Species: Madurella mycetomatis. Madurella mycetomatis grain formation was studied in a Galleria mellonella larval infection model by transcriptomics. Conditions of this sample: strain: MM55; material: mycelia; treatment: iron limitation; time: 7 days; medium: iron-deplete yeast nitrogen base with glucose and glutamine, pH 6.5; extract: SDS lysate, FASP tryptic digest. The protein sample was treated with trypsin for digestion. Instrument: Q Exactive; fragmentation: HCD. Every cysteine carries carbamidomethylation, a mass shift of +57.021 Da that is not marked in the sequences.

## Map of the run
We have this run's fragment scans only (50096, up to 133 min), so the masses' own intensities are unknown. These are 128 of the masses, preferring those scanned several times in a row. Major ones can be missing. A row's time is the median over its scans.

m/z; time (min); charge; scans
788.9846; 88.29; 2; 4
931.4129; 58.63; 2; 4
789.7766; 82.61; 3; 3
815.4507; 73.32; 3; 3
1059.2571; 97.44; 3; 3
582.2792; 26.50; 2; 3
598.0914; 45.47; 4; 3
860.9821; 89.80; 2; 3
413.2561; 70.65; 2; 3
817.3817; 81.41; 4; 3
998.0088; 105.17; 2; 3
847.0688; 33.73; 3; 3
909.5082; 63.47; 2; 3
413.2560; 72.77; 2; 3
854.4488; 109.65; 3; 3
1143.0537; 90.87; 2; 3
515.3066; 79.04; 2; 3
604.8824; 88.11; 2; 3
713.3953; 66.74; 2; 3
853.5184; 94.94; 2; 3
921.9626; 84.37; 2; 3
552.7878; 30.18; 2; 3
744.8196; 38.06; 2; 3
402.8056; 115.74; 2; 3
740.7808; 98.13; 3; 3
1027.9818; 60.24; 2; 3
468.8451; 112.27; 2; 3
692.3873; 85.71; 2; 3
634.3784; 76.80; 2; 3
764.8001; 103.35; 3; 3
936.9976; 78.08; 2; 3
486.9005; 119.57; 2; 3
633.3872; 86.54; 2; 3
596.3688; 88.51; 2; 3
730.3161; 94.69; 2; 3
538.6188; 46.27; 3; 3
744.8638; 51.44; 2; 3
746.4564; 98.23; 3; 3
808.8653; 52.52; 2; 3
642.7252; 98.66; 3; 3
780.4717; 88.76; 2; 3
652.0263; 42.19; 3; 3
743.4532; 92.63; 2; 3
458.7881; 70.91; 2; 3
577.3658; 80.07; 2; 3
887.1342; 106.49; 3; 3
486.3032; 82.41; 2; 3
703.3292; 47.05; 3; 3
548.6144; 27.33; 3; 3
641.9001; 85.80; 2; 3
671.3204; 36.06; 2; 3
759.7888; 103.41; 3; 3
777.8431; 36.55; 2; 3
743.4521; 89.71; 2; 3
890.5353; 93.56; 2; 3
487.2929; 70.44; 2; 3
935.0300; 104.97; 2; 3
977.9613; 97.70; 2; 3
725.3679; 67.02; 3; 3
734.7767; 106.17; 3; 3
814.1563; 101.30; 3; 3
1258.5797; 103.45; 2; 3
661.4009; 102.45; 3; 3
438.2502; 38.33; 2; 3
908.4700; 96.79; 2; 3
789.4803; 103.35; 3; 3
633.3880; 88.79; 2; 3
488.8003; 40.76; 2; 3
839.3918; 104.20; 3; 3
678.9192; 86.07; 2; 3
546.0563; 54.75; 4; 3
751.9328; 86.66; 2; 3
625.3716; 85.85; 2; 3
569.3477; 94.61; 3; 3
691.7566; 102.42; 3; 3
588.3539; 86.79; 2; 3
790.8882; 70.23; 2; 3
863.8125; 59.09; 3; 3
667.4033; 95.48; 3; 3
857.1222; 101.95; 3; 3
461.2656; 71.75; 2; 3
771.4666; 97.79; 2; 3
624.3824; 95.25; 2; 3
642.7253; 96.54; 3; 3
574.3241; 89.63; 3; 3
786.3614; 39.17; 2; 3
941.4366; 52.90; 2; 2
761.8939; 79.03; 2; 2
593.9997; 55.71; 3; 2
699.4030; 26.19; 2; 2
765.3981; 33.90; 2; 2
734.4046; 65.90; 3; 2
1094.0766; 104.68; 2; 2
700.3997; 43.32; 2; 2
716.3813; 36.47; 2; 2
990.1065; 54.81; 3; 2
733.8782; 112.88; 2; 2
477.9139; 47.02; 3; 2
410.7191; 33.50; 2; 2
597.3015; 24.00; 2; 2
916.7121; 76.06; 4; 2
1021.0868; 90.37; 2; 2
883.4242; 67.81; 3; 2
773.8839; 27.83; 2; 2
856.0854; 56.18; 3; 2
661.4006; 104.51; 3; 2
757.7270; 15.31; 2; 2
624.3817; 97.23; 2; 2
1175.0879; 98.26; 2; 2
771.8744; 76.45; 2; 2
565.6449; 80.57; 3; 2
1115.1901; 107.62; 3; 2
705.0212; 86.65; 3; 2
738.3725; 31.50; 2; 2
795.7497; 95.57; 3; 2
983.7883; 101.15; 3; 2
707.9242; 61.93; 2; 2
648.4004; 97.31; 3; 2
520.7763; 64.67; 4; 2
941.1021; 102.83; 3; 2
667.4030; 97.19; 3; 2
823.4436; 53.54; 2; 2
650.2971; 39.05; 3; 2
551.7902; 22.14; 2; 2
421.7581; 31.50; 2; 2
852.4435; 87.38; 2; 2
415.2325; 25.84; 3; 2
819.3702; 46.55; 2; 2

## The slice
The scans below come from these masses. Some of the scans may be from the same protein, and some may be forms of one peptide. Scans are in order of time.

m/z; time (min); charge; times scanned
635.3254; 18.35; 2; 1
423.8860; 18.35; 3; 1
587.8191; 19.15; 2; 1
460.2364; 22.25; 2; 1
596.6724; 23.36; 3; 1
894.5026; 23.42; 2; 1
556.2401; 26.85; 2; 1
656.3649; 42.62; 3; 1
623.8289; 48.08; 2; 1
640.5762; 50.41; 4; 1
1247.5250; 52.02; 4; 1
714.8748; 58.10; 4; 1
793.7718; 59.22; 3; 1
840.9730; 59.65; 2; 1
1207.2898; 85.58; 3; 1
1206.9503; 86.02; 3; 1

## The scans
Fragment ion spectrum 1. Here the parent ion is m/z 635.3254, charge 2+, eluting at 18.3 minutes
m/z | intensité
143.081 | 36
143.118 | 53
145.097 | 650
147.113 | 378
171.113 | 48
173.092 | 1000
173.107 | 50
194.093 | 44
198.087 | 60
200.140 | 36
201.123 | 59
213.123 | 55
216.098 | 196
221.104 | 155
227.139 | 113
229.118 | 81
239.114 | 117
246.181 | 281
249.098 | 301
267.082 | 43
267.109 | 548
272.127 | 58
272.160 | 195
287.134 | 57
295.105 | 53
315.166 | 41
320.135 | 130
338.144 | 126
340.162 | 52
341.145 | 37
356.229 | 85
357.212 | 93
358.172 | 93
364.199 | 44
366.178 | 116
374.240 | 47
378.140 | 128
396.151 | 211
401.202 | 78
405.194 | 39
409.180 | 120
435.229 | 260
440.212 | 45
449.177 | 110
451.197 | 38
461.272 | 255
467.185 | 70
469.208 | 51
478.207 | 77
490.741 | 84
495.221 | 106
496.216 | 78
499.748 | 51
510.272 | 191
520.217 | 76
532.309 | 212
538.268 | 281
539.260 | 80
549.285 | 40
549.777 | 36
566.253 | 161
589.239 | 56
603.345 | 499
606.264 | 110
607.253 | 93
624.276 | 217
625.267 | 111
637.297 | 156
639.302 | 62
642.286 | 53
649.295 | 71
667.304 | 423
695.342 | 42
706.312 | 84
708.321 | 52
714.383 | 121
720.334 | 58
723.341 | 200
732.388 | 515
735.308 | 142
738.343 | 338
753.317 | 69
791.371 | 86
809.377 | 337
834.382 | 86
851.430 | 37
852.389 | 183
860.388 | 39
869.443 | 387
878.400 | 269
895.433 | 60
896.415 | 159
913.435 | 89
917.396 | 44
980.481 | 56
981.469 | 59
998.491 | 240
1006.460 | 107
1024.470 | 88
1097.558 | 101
Marked peaks: 147.113 y1, 246.181 y2, 374.240 y3, 461.272 y4, 532.309 y5, 603.345 y6, 732.388 y7, 869.443 y8, 435.229 y8++, 998.491 y9, 499.748 y9++, 1097.558 y10, 549.285 y10++, 173.092 b2, 272.160 b3, 401.202 b4, 538.268 b5, 667.304 b6, 738.343 b7, 809.377 b8, 405.194 b8++, 896.415 b9, 1024.470 b10, 356.229 y3-H2O, 357.212 y3-NH3, 714.383 y7-H2O, 851.430 y8-H2O, 980.481 y9-H2O, 981.469 y9-NH3, 490.741 y9-H2O++, 649.295 b6-H2O, 720.334 b7-H2O, 791.371 b8-H2O, 878.400 b9-H2O, 1006.460 b10-H2O, 145.097 a2, 143.081 int AA, 143.118 int AV-CO, 171.113 int AV, 198.087 int SQ-H2O, 201.123 int VE-CO, 216.098 int SQ, 229.118 int VE, 239.114 int EH-CO, 249.098 int EH-H2O, 267.109 int EH, 287.134 int ASQ, 315.166 int SQV, 320.135 int HEA-H2O, 338.144 int HEA, 358.172 int AASQ, 366.178 int VEH, 378.140 int EHE-H2O, 396.151 int EHE, 409.180 int HEAA, 467.185 int EHEA, 495.221 int VEHE
Top candidate: TAVEHEAASQVK
Assignment confidence: 0.99
Protein: MICOS complex subunit MIC60 (MMYC01_200350, A0A175WHY0)

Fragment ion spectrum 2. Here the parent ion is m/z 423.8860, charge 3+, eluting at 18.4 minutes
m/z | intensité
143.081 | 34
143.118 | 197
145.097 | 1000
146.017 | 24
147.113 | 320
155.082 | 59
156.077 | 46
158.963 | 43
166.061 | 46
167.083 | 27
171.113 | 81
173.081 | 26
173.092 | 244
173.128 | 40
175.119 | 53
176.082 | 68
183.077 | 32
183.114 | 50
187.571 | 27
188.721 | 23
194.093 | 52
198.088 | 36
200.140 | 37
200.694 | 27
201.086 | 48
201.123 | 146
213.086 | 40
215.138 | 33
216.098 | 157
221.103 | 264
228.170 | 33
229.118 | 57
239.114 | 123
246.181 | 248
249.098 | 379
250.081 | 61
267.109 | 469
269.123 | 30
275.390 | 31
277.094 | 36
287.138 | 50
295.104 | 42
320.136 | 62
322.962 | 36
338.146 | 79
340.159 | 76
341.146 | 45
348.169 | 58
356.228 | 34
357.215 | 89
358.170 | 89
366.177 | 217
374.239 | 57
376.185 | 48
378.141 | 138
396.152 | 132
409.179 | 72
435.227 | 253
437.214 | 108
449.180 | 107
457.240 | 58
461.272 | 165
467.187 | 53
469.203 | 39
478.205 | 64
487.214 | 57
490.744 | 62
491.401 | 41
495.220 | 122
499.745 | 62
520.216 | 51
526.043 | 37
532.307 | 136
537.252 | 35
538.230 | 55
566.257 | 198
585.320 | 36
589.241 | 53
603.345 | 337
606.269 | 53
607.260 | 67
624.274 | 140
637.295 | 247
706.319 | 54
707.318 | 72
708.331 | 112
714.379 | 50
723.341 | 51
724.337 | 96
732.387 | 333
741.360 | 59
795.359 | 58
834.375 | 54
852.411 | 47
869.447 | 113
The same neutral mass as scan 1, in a different charge state and at about the same time. Shared peaks include that scan's y3, y4, y5, y6, y7, y8, y8++ and y9++.
Marked peaks: 147.113 y1, 246.181 y2, 374.239 y3, 461.272 y4, 532.307 y5, 603.345 y6, 732.387 y7, 869.447 y8, 435.227 y8++, 499.745 y9++, 173.092 b2, 228.170 y2-H2O, 356.228 y3-H2O, 357.215 y3-NH3, 714.379 y7-H2O, 490.744 y9-H2O++, 155.082 b2-H2O, 145.097 a2, 320.136 int HEA-H2O, 338.146 int HEA, 358.170 int AASQ, 366.177 int VEH, 378.141 int EHE-H2O, 396.152 int EHE, 409.179 int HEAA, 437.214 int AVEH, 467.187 int EHEA, 495.220 int VEHE
Top candidate: TAVEHEAASQVK
Assignment confidence: 0.99
Protein: MICOS complex subunit MIC60 (MMYC01_200350, A0A175WHY0)

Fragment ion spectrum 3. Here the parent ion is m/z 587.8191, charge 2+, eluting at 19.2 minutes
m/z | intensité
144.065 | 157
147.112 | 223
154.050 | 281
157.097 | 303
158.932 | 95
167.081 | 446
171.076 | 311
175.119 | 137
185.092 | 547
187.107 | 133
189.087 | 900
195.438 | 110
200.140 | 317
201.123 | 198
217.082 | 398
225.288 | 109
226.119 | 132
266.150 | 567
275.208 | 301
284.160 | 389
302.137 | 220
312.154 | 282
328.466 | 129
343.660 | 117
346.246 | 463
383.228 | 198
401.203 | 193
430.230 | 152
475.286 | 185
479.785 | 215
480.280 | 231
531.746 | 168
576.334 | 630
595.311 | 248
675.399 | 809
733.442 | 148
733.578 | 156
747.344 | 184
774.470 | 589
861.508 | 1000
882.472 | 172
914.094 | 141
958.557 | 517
Marked peaks: 147.112 y1, 275.208 y2, 346.246 y3, 475.286 y4, 576.334 y5, 675.399 y6, 774.470 y7, 861.508 y8, 958.557 y9, 479.785 y9++, 217.082 b2, 189.087 a2, 157.097 int PS-CO, 167.081 int PS-H2O, 185.092 int PS, 187.107 int SV, 200.140 int AK, 201.123 int VT, 266.150 int PSV-H2O, 284.160 int PSV, 302.137 int TEA, 383.228 int PSVV, 401.203 int VTEA, 430.230 int TEAK
Top candidate: SEPSVVTEAKK
Assignment confidence: 0.99
Protein: MICOS complex subunit MIC60 (MMYC01_200350, A0A175WHY0)

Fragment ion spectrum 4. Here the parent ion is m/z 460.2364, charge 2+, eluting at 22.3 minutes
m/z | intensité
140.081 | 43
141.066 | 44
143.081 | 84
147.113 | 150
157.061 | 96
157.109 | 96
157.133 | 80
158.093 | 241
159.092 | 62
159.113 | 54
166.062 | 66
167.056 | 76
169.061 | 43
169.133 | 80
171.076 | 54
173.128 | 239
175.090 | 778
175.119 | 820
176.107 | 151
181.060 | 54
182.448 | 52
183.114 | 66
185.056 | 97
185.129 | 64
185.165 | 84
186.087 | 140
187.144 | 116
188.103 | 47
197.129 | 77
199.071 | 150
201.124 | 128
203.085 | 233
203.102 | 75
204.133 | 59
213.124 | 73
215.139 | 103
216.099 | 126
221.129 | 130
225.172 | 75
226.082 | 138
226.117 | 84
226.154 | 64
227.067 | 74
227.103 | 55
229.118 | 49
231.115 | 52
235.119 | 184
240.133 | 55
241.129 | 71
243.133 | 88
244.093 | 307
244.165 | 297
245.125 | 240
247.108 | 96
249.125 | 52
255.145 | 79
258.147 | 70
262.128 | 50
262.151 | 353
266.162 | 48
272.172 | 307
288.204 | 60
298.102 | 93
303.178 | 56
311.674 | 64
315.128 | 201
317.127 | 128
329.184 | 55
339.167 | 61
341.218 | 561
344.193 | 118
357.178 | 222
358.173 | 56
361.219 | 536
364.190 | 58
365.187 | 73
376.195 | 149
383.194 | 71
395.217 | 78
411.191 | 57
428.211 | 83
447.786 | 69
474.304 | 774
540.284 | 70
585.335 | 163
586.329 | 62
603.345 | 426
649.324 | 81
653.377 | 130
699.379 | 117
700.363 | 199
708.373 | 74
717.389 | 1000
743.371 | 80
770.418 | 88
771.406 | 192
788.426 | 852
Marked peaks: 175.119 y1, 262.151 y2, 361.219 y3, 474.304 y4, 603.345 y5, 717.389 y6, 788.426 y7, 203.085 b2, 317.127 b3, 157.109 y1-H2O, 158.093 y1-NH3, 245.125 y2-NH3, 344.193 y3-NH3, 585.335 y5-H2O, 699.379 y6-H2O, 700.363 y6-NH3, 770.418 y7-H2O, 771.406 y7-NH3, 175.090 a2, 186.087 int AN, 215.139 int EL-CO, 216.099 int NE-CO, 226.082 int NE-H2O, 243.133 int EL, 244.093 int NE, 315.128 int ANE, 339.167 int NEL-H2O, 357.178 int NEL, 428.211 int ANEL
Top candidate: MANELVSR
Assignment confidence: 0.99
Protein: MICOS complex subunit MIC60 (MMYC01_200350, A0A175WHY0)

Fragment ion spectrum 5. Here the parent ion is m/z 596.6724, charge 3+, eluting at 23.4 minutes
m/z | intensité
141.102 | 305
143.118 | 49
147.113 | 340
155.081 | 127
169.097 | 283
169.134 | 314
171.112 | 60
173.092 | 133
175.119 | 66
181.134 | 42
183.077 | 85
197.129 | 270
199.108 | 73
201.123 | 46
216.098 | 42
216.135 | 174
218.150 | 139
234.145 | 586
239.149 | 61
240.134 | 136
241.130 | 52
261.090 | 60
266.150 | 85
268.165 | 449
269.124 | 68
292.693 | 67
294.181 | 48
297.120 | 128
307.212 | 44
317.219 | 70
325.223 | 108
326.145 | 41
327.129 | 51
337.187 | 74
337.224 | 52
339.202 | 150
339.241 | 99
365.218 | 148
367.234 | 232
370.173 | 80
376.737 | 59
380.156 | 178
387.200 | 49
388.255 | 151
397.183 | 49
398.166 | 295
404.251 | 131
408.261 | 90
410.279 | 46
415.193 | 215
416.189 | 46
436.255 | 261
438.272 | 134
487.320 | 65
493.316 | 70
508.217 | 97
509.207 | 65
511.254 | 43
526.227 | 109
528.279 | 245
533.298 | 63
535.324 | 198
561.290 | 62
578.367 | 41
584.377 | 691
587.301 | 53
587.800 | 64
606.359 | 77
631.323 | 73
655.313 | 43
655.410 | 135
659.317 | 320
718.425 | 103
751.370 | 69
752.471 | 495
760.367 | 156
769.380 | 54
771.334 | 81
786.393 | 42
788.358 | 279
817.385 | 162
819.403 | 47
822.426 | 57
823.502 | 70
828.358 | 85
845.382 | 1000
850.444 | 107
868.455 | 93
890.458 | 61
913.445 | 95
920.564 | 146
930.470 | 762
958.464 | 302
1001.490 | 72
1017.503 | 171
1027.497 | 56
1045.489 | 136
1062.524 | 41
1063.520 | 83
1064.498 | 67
Marked peaks: 147.113 y1, 218.150 y2, 317.219 y3, 388.255 y4, 487.320 y5, 584.377 y6, 292.693 y6++, 655.410 y7, 752.471 y8, 376.737 y8++, 823.502 y9, 920.564 y10, 769.380 b7, 868.455 b8, 201.123 y2-NH3, 183.077 b2-H2O, 297.120 b3-H2O, 398.166 b4-H2O, 526.227 b5-H2O, 655.313 b6-NH3, 751.370 b7-H2O, 850.444 b8-H2O, 173.092 a2, 240.134 int APA, 266.150 int PAP, 268.165 int VPA, 294.181 int PVP, 325.223 int KPV, 337.187 int PAPA, 339.202 int APVA, 365.218 int PVPA, 367.234 int PVAV, 415.193 int ANTQ, 436.255 int PAPVA, 438.272 int PVAVA, 535.324 int PAPVAV
Top candidate: EANTQKPVPAPAPVAVAK
Assignment confidence: 0.99
Protein: MICOS complex subunit MIC60 (MMYC01_200350, A0A175WHY0)

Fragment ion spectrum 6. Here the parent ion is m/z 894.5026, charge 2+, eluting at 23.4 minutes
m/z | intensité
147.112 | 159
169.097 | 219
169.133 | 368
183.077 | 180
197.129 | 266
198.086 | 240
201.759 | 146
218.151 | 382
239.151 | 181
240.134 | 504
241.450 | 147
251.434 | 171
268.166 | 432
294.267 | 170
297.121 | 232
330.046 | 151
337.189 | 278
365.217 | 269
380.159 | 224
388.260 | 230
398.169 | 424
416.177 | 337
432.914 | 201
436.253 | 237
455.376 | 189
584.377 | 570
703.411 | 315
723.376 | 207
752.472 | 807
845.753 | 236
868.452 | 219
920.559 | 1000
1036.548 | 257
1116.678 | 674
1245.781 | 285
Same neutral mass as scan 5, in a different charge state and at about the same time. The peaks in common include that scan's b8, y1, y2, y4, y6, y8 and y10.
Marked peaks: 147.112 y1, 218.151 y2, 388.260 y4, 584.377 y6, 752.472 y8, 920.559 y10, 1116.678 y12, 416.177 b4, 868.452 b8, 1036.548 b10, 183.077 b2-H2O, 297.121 b3-H2O, 398.169 b4-H2O, 169.097 int PA, 169.133 int PV-CO, 197.129 int PV, 240.134 int APA, 268.166 int VPA, 337.189 int PAPA, 365.217 int PVPA, 436.253 int PAPVA
Top candidate: EANTQKPVPAPAPVAVAK
Assignment confidence: 0.90
Protein: MICOS complex subunit MIC60 (MMYC01_200350, A0A175WHY0)

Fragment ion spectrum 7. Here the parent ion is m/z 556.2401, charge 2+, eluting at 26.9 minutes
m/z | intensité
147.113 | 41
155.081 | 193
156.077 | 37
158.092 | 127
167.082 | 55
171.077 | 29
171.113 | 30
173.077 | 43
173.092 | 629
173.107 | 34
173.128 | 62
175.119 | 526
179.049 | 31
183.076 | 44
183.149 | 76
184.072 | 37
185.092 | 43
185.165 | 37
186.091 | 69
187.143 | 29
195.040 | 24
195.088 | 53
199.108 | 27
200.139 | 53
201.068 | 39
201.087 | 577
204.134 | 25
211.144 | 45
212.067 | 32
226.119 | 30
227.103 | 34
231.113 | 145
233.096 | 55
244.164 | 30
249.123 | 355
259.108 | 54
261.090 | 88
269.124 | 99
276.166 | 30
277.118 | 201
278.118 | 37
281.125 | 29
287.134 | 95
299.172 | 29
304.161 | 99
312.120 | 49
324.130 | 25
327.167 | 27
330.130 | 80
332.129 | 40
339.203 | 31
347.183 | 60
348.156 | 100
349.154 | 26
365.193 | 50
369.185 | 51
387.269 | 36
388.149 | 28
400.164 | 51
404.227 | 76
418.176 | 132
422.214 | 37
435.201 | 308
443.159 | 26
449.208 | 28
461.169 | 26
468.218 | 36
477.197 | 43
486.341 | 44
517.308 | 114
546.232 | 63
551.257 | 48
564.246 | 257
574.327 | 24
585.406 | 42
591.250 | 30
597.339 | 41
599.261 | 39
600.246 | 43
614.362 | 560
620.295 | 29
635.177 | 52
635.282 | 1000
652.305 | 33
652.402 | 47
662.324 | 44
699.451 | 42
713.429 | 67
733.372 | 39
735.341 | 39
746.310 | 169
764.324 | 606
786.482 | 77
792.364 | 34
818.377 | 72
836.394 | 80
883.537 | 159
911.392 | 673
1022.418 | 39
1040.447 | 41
Marked peaks: 175.119 y1, 304.161 y2, 435.201 y3, 564.246 y4, 635.282 y5, 764.324 y6, 911.392 y7, 201.087 b2, 348.156 b3, 477.197 b4, 158.092 y1-NH3, 287.134 y2-NH3, 418.176 y3-NH3, 546.232 y4-H2O, 746.310 y6-H2O, 1022.418 y8-H2O, 183.076 b2-H2O, 173.092 a2, 233.096 int EM-CO, 249.123 int EF-CO, 259.108 int EF-H2O, 261.090 int EM, 277.118 int EF, 312.120 int EAE-H2O, 330.130 int EAE, 332.129 int AEM, 461.169 int EAEM
Top candidate: AEFEAEMER
Assignment confidence: 0.99
Protein: MICOS complex subunit MIC60 (MMYC01_200350, A0A175WHY0)

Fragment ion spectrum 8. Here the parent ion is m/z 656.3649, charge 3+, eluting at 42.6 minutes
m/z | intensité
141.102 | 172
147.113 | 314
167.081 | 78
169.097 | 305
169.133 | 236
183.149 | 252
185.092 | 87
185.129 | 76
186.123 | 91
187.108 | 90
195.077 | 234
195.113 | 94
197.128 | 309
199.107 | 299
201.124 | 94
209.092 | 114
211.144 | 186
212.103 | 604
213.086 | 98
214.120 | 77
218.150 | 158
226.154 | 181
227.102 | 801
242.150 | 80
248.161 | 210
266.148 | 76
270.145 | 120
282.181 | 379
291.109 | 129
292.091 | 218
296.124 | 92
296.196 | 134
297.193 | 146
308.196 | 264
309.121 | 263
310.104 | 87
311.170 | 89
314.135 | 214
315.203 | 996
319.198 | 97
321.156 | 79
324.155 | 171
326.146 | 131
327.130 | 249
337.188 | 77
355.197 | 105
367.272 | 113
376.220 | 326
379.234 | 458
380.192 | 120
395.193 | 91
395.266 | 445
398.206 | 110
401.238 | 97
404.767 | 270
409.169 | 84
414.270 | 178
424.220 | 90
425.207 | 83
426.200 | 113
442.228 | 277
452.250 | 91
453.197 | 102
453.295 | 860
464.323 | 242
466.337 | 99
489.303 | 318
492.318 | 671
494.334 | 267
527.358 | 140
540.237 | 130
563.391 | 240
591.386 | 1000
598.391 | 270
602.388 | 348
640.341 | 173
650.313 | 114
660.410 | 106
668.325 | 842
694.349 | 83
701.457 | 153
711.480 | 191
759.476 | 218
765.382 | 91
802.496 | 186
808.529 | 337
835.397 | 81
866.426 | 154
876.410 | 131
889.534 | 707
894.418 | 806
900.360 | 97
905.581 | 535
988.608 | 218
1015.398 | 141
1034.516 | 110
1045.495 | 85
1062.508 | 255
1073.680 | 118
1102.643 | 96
Marked peaks: 147.113 y1, 218.150 y2, 315.203 y3, 414.270 y4, 527.358 y5, 598.391 y6, 711.480 y7, 808.529 y8, 404.767 y8++, 905.581 y9, 453.295 y9++, 1073.680 y11, 226.154 b2, 442.228 b4, 270.145 b5++, 668.325 b6, 765.382 b7, 894.418 b8, 1062.508 b10, 201.124 y2-NH3, 297.193 y3-H2O, 424.220 b4-H2O, 425.207 b4-NH3, 650.313 b6-H2O, 876.410 b8-H2O, 1045.495 b10-NH3, 866.426 a8, 1034.516 a10, 266.148 int PAP, 282.181 int PLA, 296.124 int PSE-H2O, 308.196 int PPL, 314.135 int PSE, 324.155 int PEP, 379.234 int APPL, 395.193 int PEPA, 395.266 int PLAL, 453.197 int EPEP, 492.318 int PPLAL, 494.334 int PLALV, 591.386 int PPLALV
Top candidate: KPSEPEPEPAPPLALVPAK
Assignment confidence: 0.99
Protein: MICOS complex subunit MIC60 (MMYC01_200350, A0A175WHY0)

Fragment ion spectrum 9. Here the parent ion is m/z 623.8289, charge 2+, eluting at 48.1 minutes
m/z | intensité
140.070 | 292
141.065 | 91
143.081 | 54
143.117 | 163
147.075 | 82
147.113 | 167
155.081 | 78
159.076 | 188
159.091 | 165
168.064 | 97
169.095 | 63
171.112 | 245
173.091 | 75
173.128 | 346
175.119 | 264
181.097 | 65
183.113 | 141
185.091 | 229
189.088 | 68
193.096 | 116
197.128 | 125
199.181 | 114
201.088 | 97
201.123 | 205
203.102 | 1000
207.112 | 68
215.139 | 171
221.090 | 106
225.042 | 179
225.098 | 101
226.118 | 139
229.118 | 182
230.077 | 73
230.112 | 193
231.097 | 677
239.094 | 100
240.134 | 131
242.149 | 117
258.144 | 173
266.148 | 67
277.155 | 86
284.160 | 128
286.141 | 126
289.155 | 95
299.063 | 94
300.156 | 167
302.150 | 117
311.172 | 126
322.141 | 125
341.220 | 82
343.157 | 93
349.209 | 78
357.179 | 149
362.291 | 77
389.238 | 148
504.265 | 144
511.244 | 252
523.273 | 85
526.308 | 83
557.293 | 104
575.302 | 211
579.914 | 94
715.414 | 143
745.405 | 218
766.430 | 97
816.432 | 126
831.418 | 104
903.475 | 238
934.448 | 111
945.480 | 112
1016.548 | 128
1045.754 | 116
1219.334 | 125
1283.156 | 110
Marked peaks: 147.113 y1, 389.238 y3, 504.265 y4, 575.302 y5, 745.405 y7, 903.475 y9, 231.097 b2, 258.144 y2-H2O, 557.293 y5-H2O, 203.102 a2, 230.112 int SAA, 242.149 int AAV, 286.141 int VAD, 300.156 int ADL
Top candidate: TELSAAVADLEK
Assignment confidence: 0.99
Protein: MICOS complex subunit MIC60 (MMYC01_200350, A0A175WHY0)

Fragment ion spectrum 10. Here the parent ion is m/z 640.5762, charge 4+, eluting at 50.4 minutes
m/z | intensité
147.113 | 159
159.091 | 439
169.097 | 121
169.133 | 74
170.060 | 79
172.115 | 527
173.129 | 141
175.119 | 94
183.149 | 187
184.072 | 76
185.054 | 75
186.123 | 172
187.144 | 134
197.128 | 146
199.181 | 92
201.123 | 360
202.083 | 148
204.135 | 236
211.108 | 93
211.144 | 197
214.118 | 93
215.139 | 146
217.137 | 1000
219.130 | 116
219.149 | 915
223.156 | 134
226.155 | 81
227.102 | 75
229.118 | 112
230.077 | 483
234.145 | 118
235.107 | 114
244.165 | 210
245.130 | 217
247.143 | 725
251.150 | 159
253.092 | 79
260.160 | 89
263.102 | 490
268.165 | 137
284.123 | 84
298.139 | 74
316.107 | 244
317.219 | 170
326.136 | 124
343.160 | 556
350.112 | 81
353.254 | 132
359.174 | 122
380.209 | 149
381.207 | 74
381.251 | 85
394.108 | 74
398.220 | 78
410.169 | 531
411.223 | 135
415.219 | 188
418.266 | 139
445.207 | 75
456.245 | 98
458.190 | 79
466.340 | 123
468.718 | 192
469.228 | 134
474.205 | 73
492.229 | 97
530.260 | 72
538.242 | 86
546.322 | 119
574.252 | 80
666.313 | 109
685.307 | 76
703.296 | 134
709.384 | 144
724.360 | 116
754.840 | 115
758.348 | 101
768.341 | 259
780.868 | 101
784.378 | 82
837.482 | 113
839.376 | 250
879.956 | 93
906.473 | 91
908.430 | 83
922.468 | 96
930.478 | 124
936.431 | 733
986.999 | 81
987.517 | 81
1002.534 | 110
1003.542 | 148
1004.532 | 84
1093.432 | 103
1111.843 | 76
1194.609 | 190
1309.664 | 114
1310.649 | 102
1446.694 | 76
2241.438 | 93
Marked peaks: 147.113 y1, 204.135 y2, 317.219 y3, 418.266 y4, 546.322 y6, 709.384 y7, 837.482 y8, 1194.609 y12, 1309.664 y13, 1446.694 y14, 780.868 y15++, 879.956 y17++, 930.478 y18++, 986.999 y19++, 245.130 b2, 359.174 b3, 474.205 b4, 186.123 y2-H2O, 201.123 y4-NH3++, 784.378 b7-NH3, 217.137 a2, 343.160 int LND, 456.245 int LNDI
Top candidate: MLNDIITVVNHDGANDKYGATIGK
Assignment confidence: 0.99
Protein: MICOS complex subunit MIC60 (MMYC01_200350, A0A175WHY0)

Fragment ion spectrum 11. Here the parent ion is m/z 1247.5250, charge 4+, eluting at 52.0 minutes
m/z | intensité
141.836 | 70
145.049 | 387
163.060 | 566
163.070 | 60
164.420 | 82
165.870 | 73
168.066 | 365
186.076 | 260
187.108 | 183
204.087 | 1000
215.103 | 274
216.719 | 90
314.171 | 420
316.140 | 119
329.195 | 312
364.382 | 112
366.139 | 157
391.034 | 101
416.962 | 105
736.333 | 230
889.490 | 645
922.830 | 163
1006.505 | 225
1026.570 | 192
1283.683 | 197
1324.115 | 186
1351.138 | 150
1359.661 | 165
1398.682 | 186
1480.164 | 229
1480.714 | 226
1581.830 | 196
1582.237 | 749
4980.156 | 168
Marked peaks: no assignments
Top candidate: unassigned

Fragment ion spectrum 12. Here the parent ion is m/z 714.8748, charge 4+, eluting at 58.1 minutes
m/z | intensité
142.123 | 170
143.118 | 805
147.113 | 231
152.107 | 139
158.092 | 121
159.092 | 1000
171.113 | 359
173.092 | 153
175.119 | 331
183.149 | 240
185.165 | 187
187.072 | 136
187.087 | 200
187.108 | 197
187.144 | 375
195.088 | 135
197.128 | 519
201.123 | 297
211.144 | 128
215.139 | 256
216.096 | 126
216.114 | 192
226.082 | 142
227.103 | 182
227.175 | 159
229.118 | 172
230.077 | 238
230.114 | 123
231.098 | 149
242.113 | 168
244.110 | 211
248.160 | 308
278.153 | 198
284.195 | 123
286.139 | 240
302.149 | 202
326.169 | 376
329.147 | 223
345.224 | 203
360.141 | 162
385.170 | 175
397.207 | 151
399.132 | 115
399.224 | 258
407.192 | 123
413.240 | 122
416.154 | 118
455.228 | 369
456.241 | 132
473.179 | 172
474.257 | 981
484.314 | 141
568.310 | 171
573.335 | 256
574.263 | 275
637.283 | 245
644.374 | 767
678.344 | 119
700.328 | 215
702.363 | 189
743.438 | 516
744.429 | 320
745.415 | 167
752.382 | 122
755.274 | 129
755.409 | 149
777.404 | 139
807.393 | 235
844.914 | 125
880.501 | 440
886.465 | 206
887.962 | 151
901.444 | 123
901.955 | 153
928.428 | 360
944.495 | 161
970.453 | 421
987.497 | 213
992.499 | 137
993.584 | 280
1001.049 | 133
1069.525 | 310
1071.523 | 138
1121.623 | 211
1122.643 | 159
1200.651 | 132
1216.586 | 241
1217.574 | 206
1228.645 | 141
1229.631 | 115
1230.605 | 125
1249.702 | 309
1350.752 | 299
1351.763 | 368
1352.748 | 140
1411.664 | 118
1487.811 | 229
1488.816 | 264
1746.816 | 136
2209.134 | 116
Marked peaks: 175.119 y1, 345.224 y3, 573.335 y5, 644.374 y6, 743.438 y7, 880.501 y8, 993.584 y9, 1249.702 y11, 1350.752 y12, 1487.811 y13, 215.139 b2, 158.092 y1-NH3, 197.128 b2-H2O, 187.144 a2, 230.114 int TAG, 329.147 int NDV, 399.224 int VIDA, 416.154 int WND, 473.179 int GWND, 159.092 imm. W, 1351.763 y12 M+1, 1488.816 y13 M+1
Top candidate: LTAGWNDVIDANVHTQQLHVAVEAVR
Assignment confidence: 0.99
Protein: MICOS complex subunit MIC60 (MMYC01_200350, A0A175WHY0)

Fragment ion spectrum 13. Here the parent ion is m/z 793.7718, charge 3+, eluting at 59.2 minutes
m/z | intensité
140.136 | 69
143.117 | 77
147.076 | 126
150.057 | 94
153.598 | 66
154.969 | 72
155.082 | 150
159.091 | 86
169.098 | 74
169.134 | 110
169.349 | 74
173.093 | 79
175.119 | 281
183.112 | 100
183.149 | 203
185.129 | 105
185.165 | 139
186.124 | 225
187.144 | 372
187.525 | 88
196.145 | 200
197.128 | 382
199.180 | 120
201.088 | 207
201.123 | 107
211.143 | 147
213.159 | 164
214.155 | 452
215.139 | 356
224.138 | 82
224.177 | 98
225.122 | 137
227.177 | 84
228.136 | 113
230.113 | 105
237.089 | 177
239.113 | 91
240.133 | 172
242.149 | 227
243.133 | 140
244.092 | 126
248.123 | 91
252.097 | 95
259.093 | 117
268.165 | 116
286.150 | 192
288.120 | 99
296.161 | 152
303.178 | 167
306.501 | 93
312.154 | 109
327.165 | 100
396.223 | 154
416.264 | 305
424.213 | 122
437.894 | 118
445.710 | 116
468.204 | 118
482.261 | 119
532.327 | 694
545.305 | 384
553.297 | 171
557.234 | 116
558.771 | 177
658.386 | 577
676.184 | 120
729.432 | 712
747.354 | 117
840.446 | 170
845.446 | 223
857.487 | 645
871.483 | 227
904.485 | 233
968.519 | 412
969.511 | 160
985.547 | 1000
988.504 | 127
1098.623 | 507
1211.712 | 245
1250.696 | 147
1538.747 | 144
Marked peaks: 175.119 y1, 303.178 y2, 416.264 y3, 545.305 y4, 658.386 y5, 729.432 y6, 857.487 y7, 985.547 y8, 1098.623 y9, 1211.712 y10, 242.149 b2, 286.150 y2-NH3, 840.446 y7-NH3, 968.519 y8-NH3, 224.138 b2-H2O, 225.122 b2-NH3, 296.161 b3-NH3, 424.213 b4-H2O, 214.155 a2, 173.093 int AE-CO, 185.129 int LA, 199.180 int LL-CO, 201.088 int AE, 215.139 int IE-CO, 227.177 int LL, 228.136 int LN, 243.133 int IE, 259.093 int EE
Top candidate: QLAEEKLNNQLLQQAIELQR
Assignment confidence: 0.99
Protein: MICOS complex subunit MIC60 (MMYC01_200350, A0A175WHY0)

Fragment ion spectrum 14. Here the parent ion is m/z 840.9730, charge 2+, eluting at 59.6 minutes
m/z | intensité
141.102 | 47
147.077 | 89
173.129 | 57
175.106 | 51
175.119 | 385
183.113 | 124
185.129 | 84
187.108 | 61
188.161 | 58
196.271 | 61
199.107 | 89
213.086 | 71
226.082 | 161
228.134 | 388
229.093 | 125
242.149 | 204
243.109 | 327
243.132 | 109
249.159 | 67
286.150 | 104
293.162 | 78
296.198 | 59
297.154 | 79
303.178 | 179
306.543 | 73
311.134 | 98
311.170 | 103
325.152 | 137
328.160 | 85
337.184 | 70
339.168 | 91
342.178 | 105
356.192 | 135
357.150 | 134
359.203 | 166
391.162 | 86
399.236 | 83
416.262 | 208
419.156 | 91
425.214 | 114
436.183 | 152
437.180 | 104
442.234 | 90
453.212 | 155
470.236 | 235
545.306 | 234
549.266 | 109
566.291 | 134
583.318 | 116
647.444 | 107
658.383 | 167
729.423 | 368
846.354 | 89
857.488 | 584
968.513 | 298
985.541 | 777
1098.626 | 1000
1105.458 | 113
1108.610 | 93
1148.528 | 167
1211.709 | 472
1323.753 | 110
Relative to scan 13, this peptide measures about 698.36 Da lighter. Recurring here: that scan's y3, y4, y5, y6, y7, y8, y9 and y10.
Marked peaks: 175.119 y1, 303.178 y2, 416.262 y3, 545.306 y4, 658.383 y5, 729.423 y6, 857.488 y7, 985.541 y8, 1098.626 y9, 1211.709 y10, 228.134 b2, 342.178 b3, 470.236 b4, 583.318 b5, 286.150 y2-NH3, 399.236 y3-NH3, 968.513 y8-NH3, 325.152 b3-NH3, 453.212 b4-NH3, 566.291 b5-NH3, 185.129 int AI, 229.093 int NN, 242.149 int QL, 243.109 int NQ, 243.132 int IE, 328.160 int QQA, 356.192 int NQL, 357.150 int NNQ
Top candidate: LNNQLLQQAIELQR
Assignment confidence: 0.99
Protein: MICOS complex subunit MIC60 (MMYC01_200350, A0A175WHY0)

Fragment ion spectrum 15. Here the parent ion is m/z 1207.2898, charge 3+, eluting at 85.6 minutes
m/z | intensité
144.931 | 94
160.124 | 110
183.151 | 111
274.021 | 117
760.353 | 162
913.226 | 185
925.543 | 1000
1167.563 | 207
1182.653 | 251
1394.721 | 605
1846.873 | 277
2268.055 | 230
Marked peaks: 925.543 y8, 1182.653 y11, 1394.721 y13, 1167.563 b10, 760.353 b14++
Top candidate: APEVDEPSRWPPASPIDPLAVPDAADPVVQDLVR via the M+1 peak
Assignment confidence: 0.60
Next best: anything else [0.40]
Protein: MICOS complex subunit MIC60 (MMYC01_200350, A0A175WHY0), if the peptide is right

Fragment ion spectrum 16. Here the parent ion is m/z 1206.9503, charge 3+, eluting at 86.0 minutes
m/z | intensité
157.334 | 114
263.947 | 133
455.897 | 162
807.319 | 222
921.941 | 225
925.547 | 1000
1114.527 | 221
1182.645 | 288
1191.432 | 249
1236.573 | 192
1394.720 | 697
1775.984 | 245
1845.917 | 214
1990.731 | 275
Marked peaks: 925.547 y8, 1182.645 y11, 1394.720 y13
Top candidate: APEVDEPSRWPPASPIDPLAVPDAADPVVQDLVR
Assignment confidence: 0.60
Next best: anything else [0.40]
Protein: MICOS complex subunit MIC60 (MMYC01_200350, A0A175WHY0), if the peptide is right

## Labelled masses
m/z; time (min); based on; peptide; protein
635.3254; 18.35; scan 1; TAVEHEAASQVK; MICOS complex subunit MIC60 (A0A175WHY0)
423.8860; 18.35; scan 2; TAVEHEAASQVK; MICOS complex subunit MIC60 (A0A175WHY0)
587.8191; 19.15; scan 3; SEPSVVTEAKK; MICOS complex subunit MIC60 (A0A175WHY0)
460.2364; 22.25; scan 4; MANELVSR; MICOS complex subunit MIC60 (A0A175WHY0)
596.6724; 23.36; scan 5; EANTQKPVPAPAPVAVAK; MICOS complex subunit MIC60 (A0A175WHY0)
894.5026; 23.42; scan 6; EANTQKPVPAPAPVAVAK; MICOS complex subunit MIC60 (A0A175WHY0)
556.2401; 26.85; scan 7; AEFEAEMER; MICOS complex subunit MIC60 (A0A175WHY0)
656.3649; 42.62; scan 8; KPSEPEPEPAPPLALVPAK; MICOS complex subunit MIC60 (A0A175WHY0)
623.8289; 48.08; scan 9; TELSAAVADLEK; MICOS complex subunit MIC60 (A0A175WHY0)
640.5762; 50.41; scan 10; MLNDIITVVNHDGANDKYGATIGK; MICOS complex subunit MIC60 (A0A175WHY0)
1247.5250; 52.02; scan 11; unassigned; -
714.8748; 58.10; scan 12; LTAGWNDVIDANVHTQQLHVAVEAVR; MICOS complex subunit MIC60 (A0A175WHY0)
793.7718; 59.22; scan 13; QLAEEKLNNQLLQQAIELQR; MICOS complex subunit MIC60 (A0A175WHY0)
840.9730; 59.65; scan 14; LNNQLLQQAIELQR; MICOS complex subunit MIC60 (A0A175WHY0)
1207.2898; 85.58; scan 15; APEVDEPSRWPPASPIDPLAVPDAADPVVQDLVR via the M+1 peak (uncertain); MICOS complex subunit MIC60 (A0A175WHY0), if the peptide is right
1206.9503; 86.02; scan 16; APEVDEPSRWPPASPIDPLAVPDAADPVVQDLVR (uncertain); MICOS complex subunit MIC60 (A0A175WHY0), if the peptide is right

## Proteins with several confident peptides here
- Scans 1, 2, 3, 4, 5, 6, 7, 8, 9, 10, 12, 13 and 14: 11 peptides of MICOS complex subunit MIC60 (MMYC01_200350, A0A175WHY0). These scans cover residues 239-249, 261-297, 336-359, 376-387, 396-403, 417-425, 443-462 and 484-521 of its 686 residues. Scans 15 and 16 may belong here too.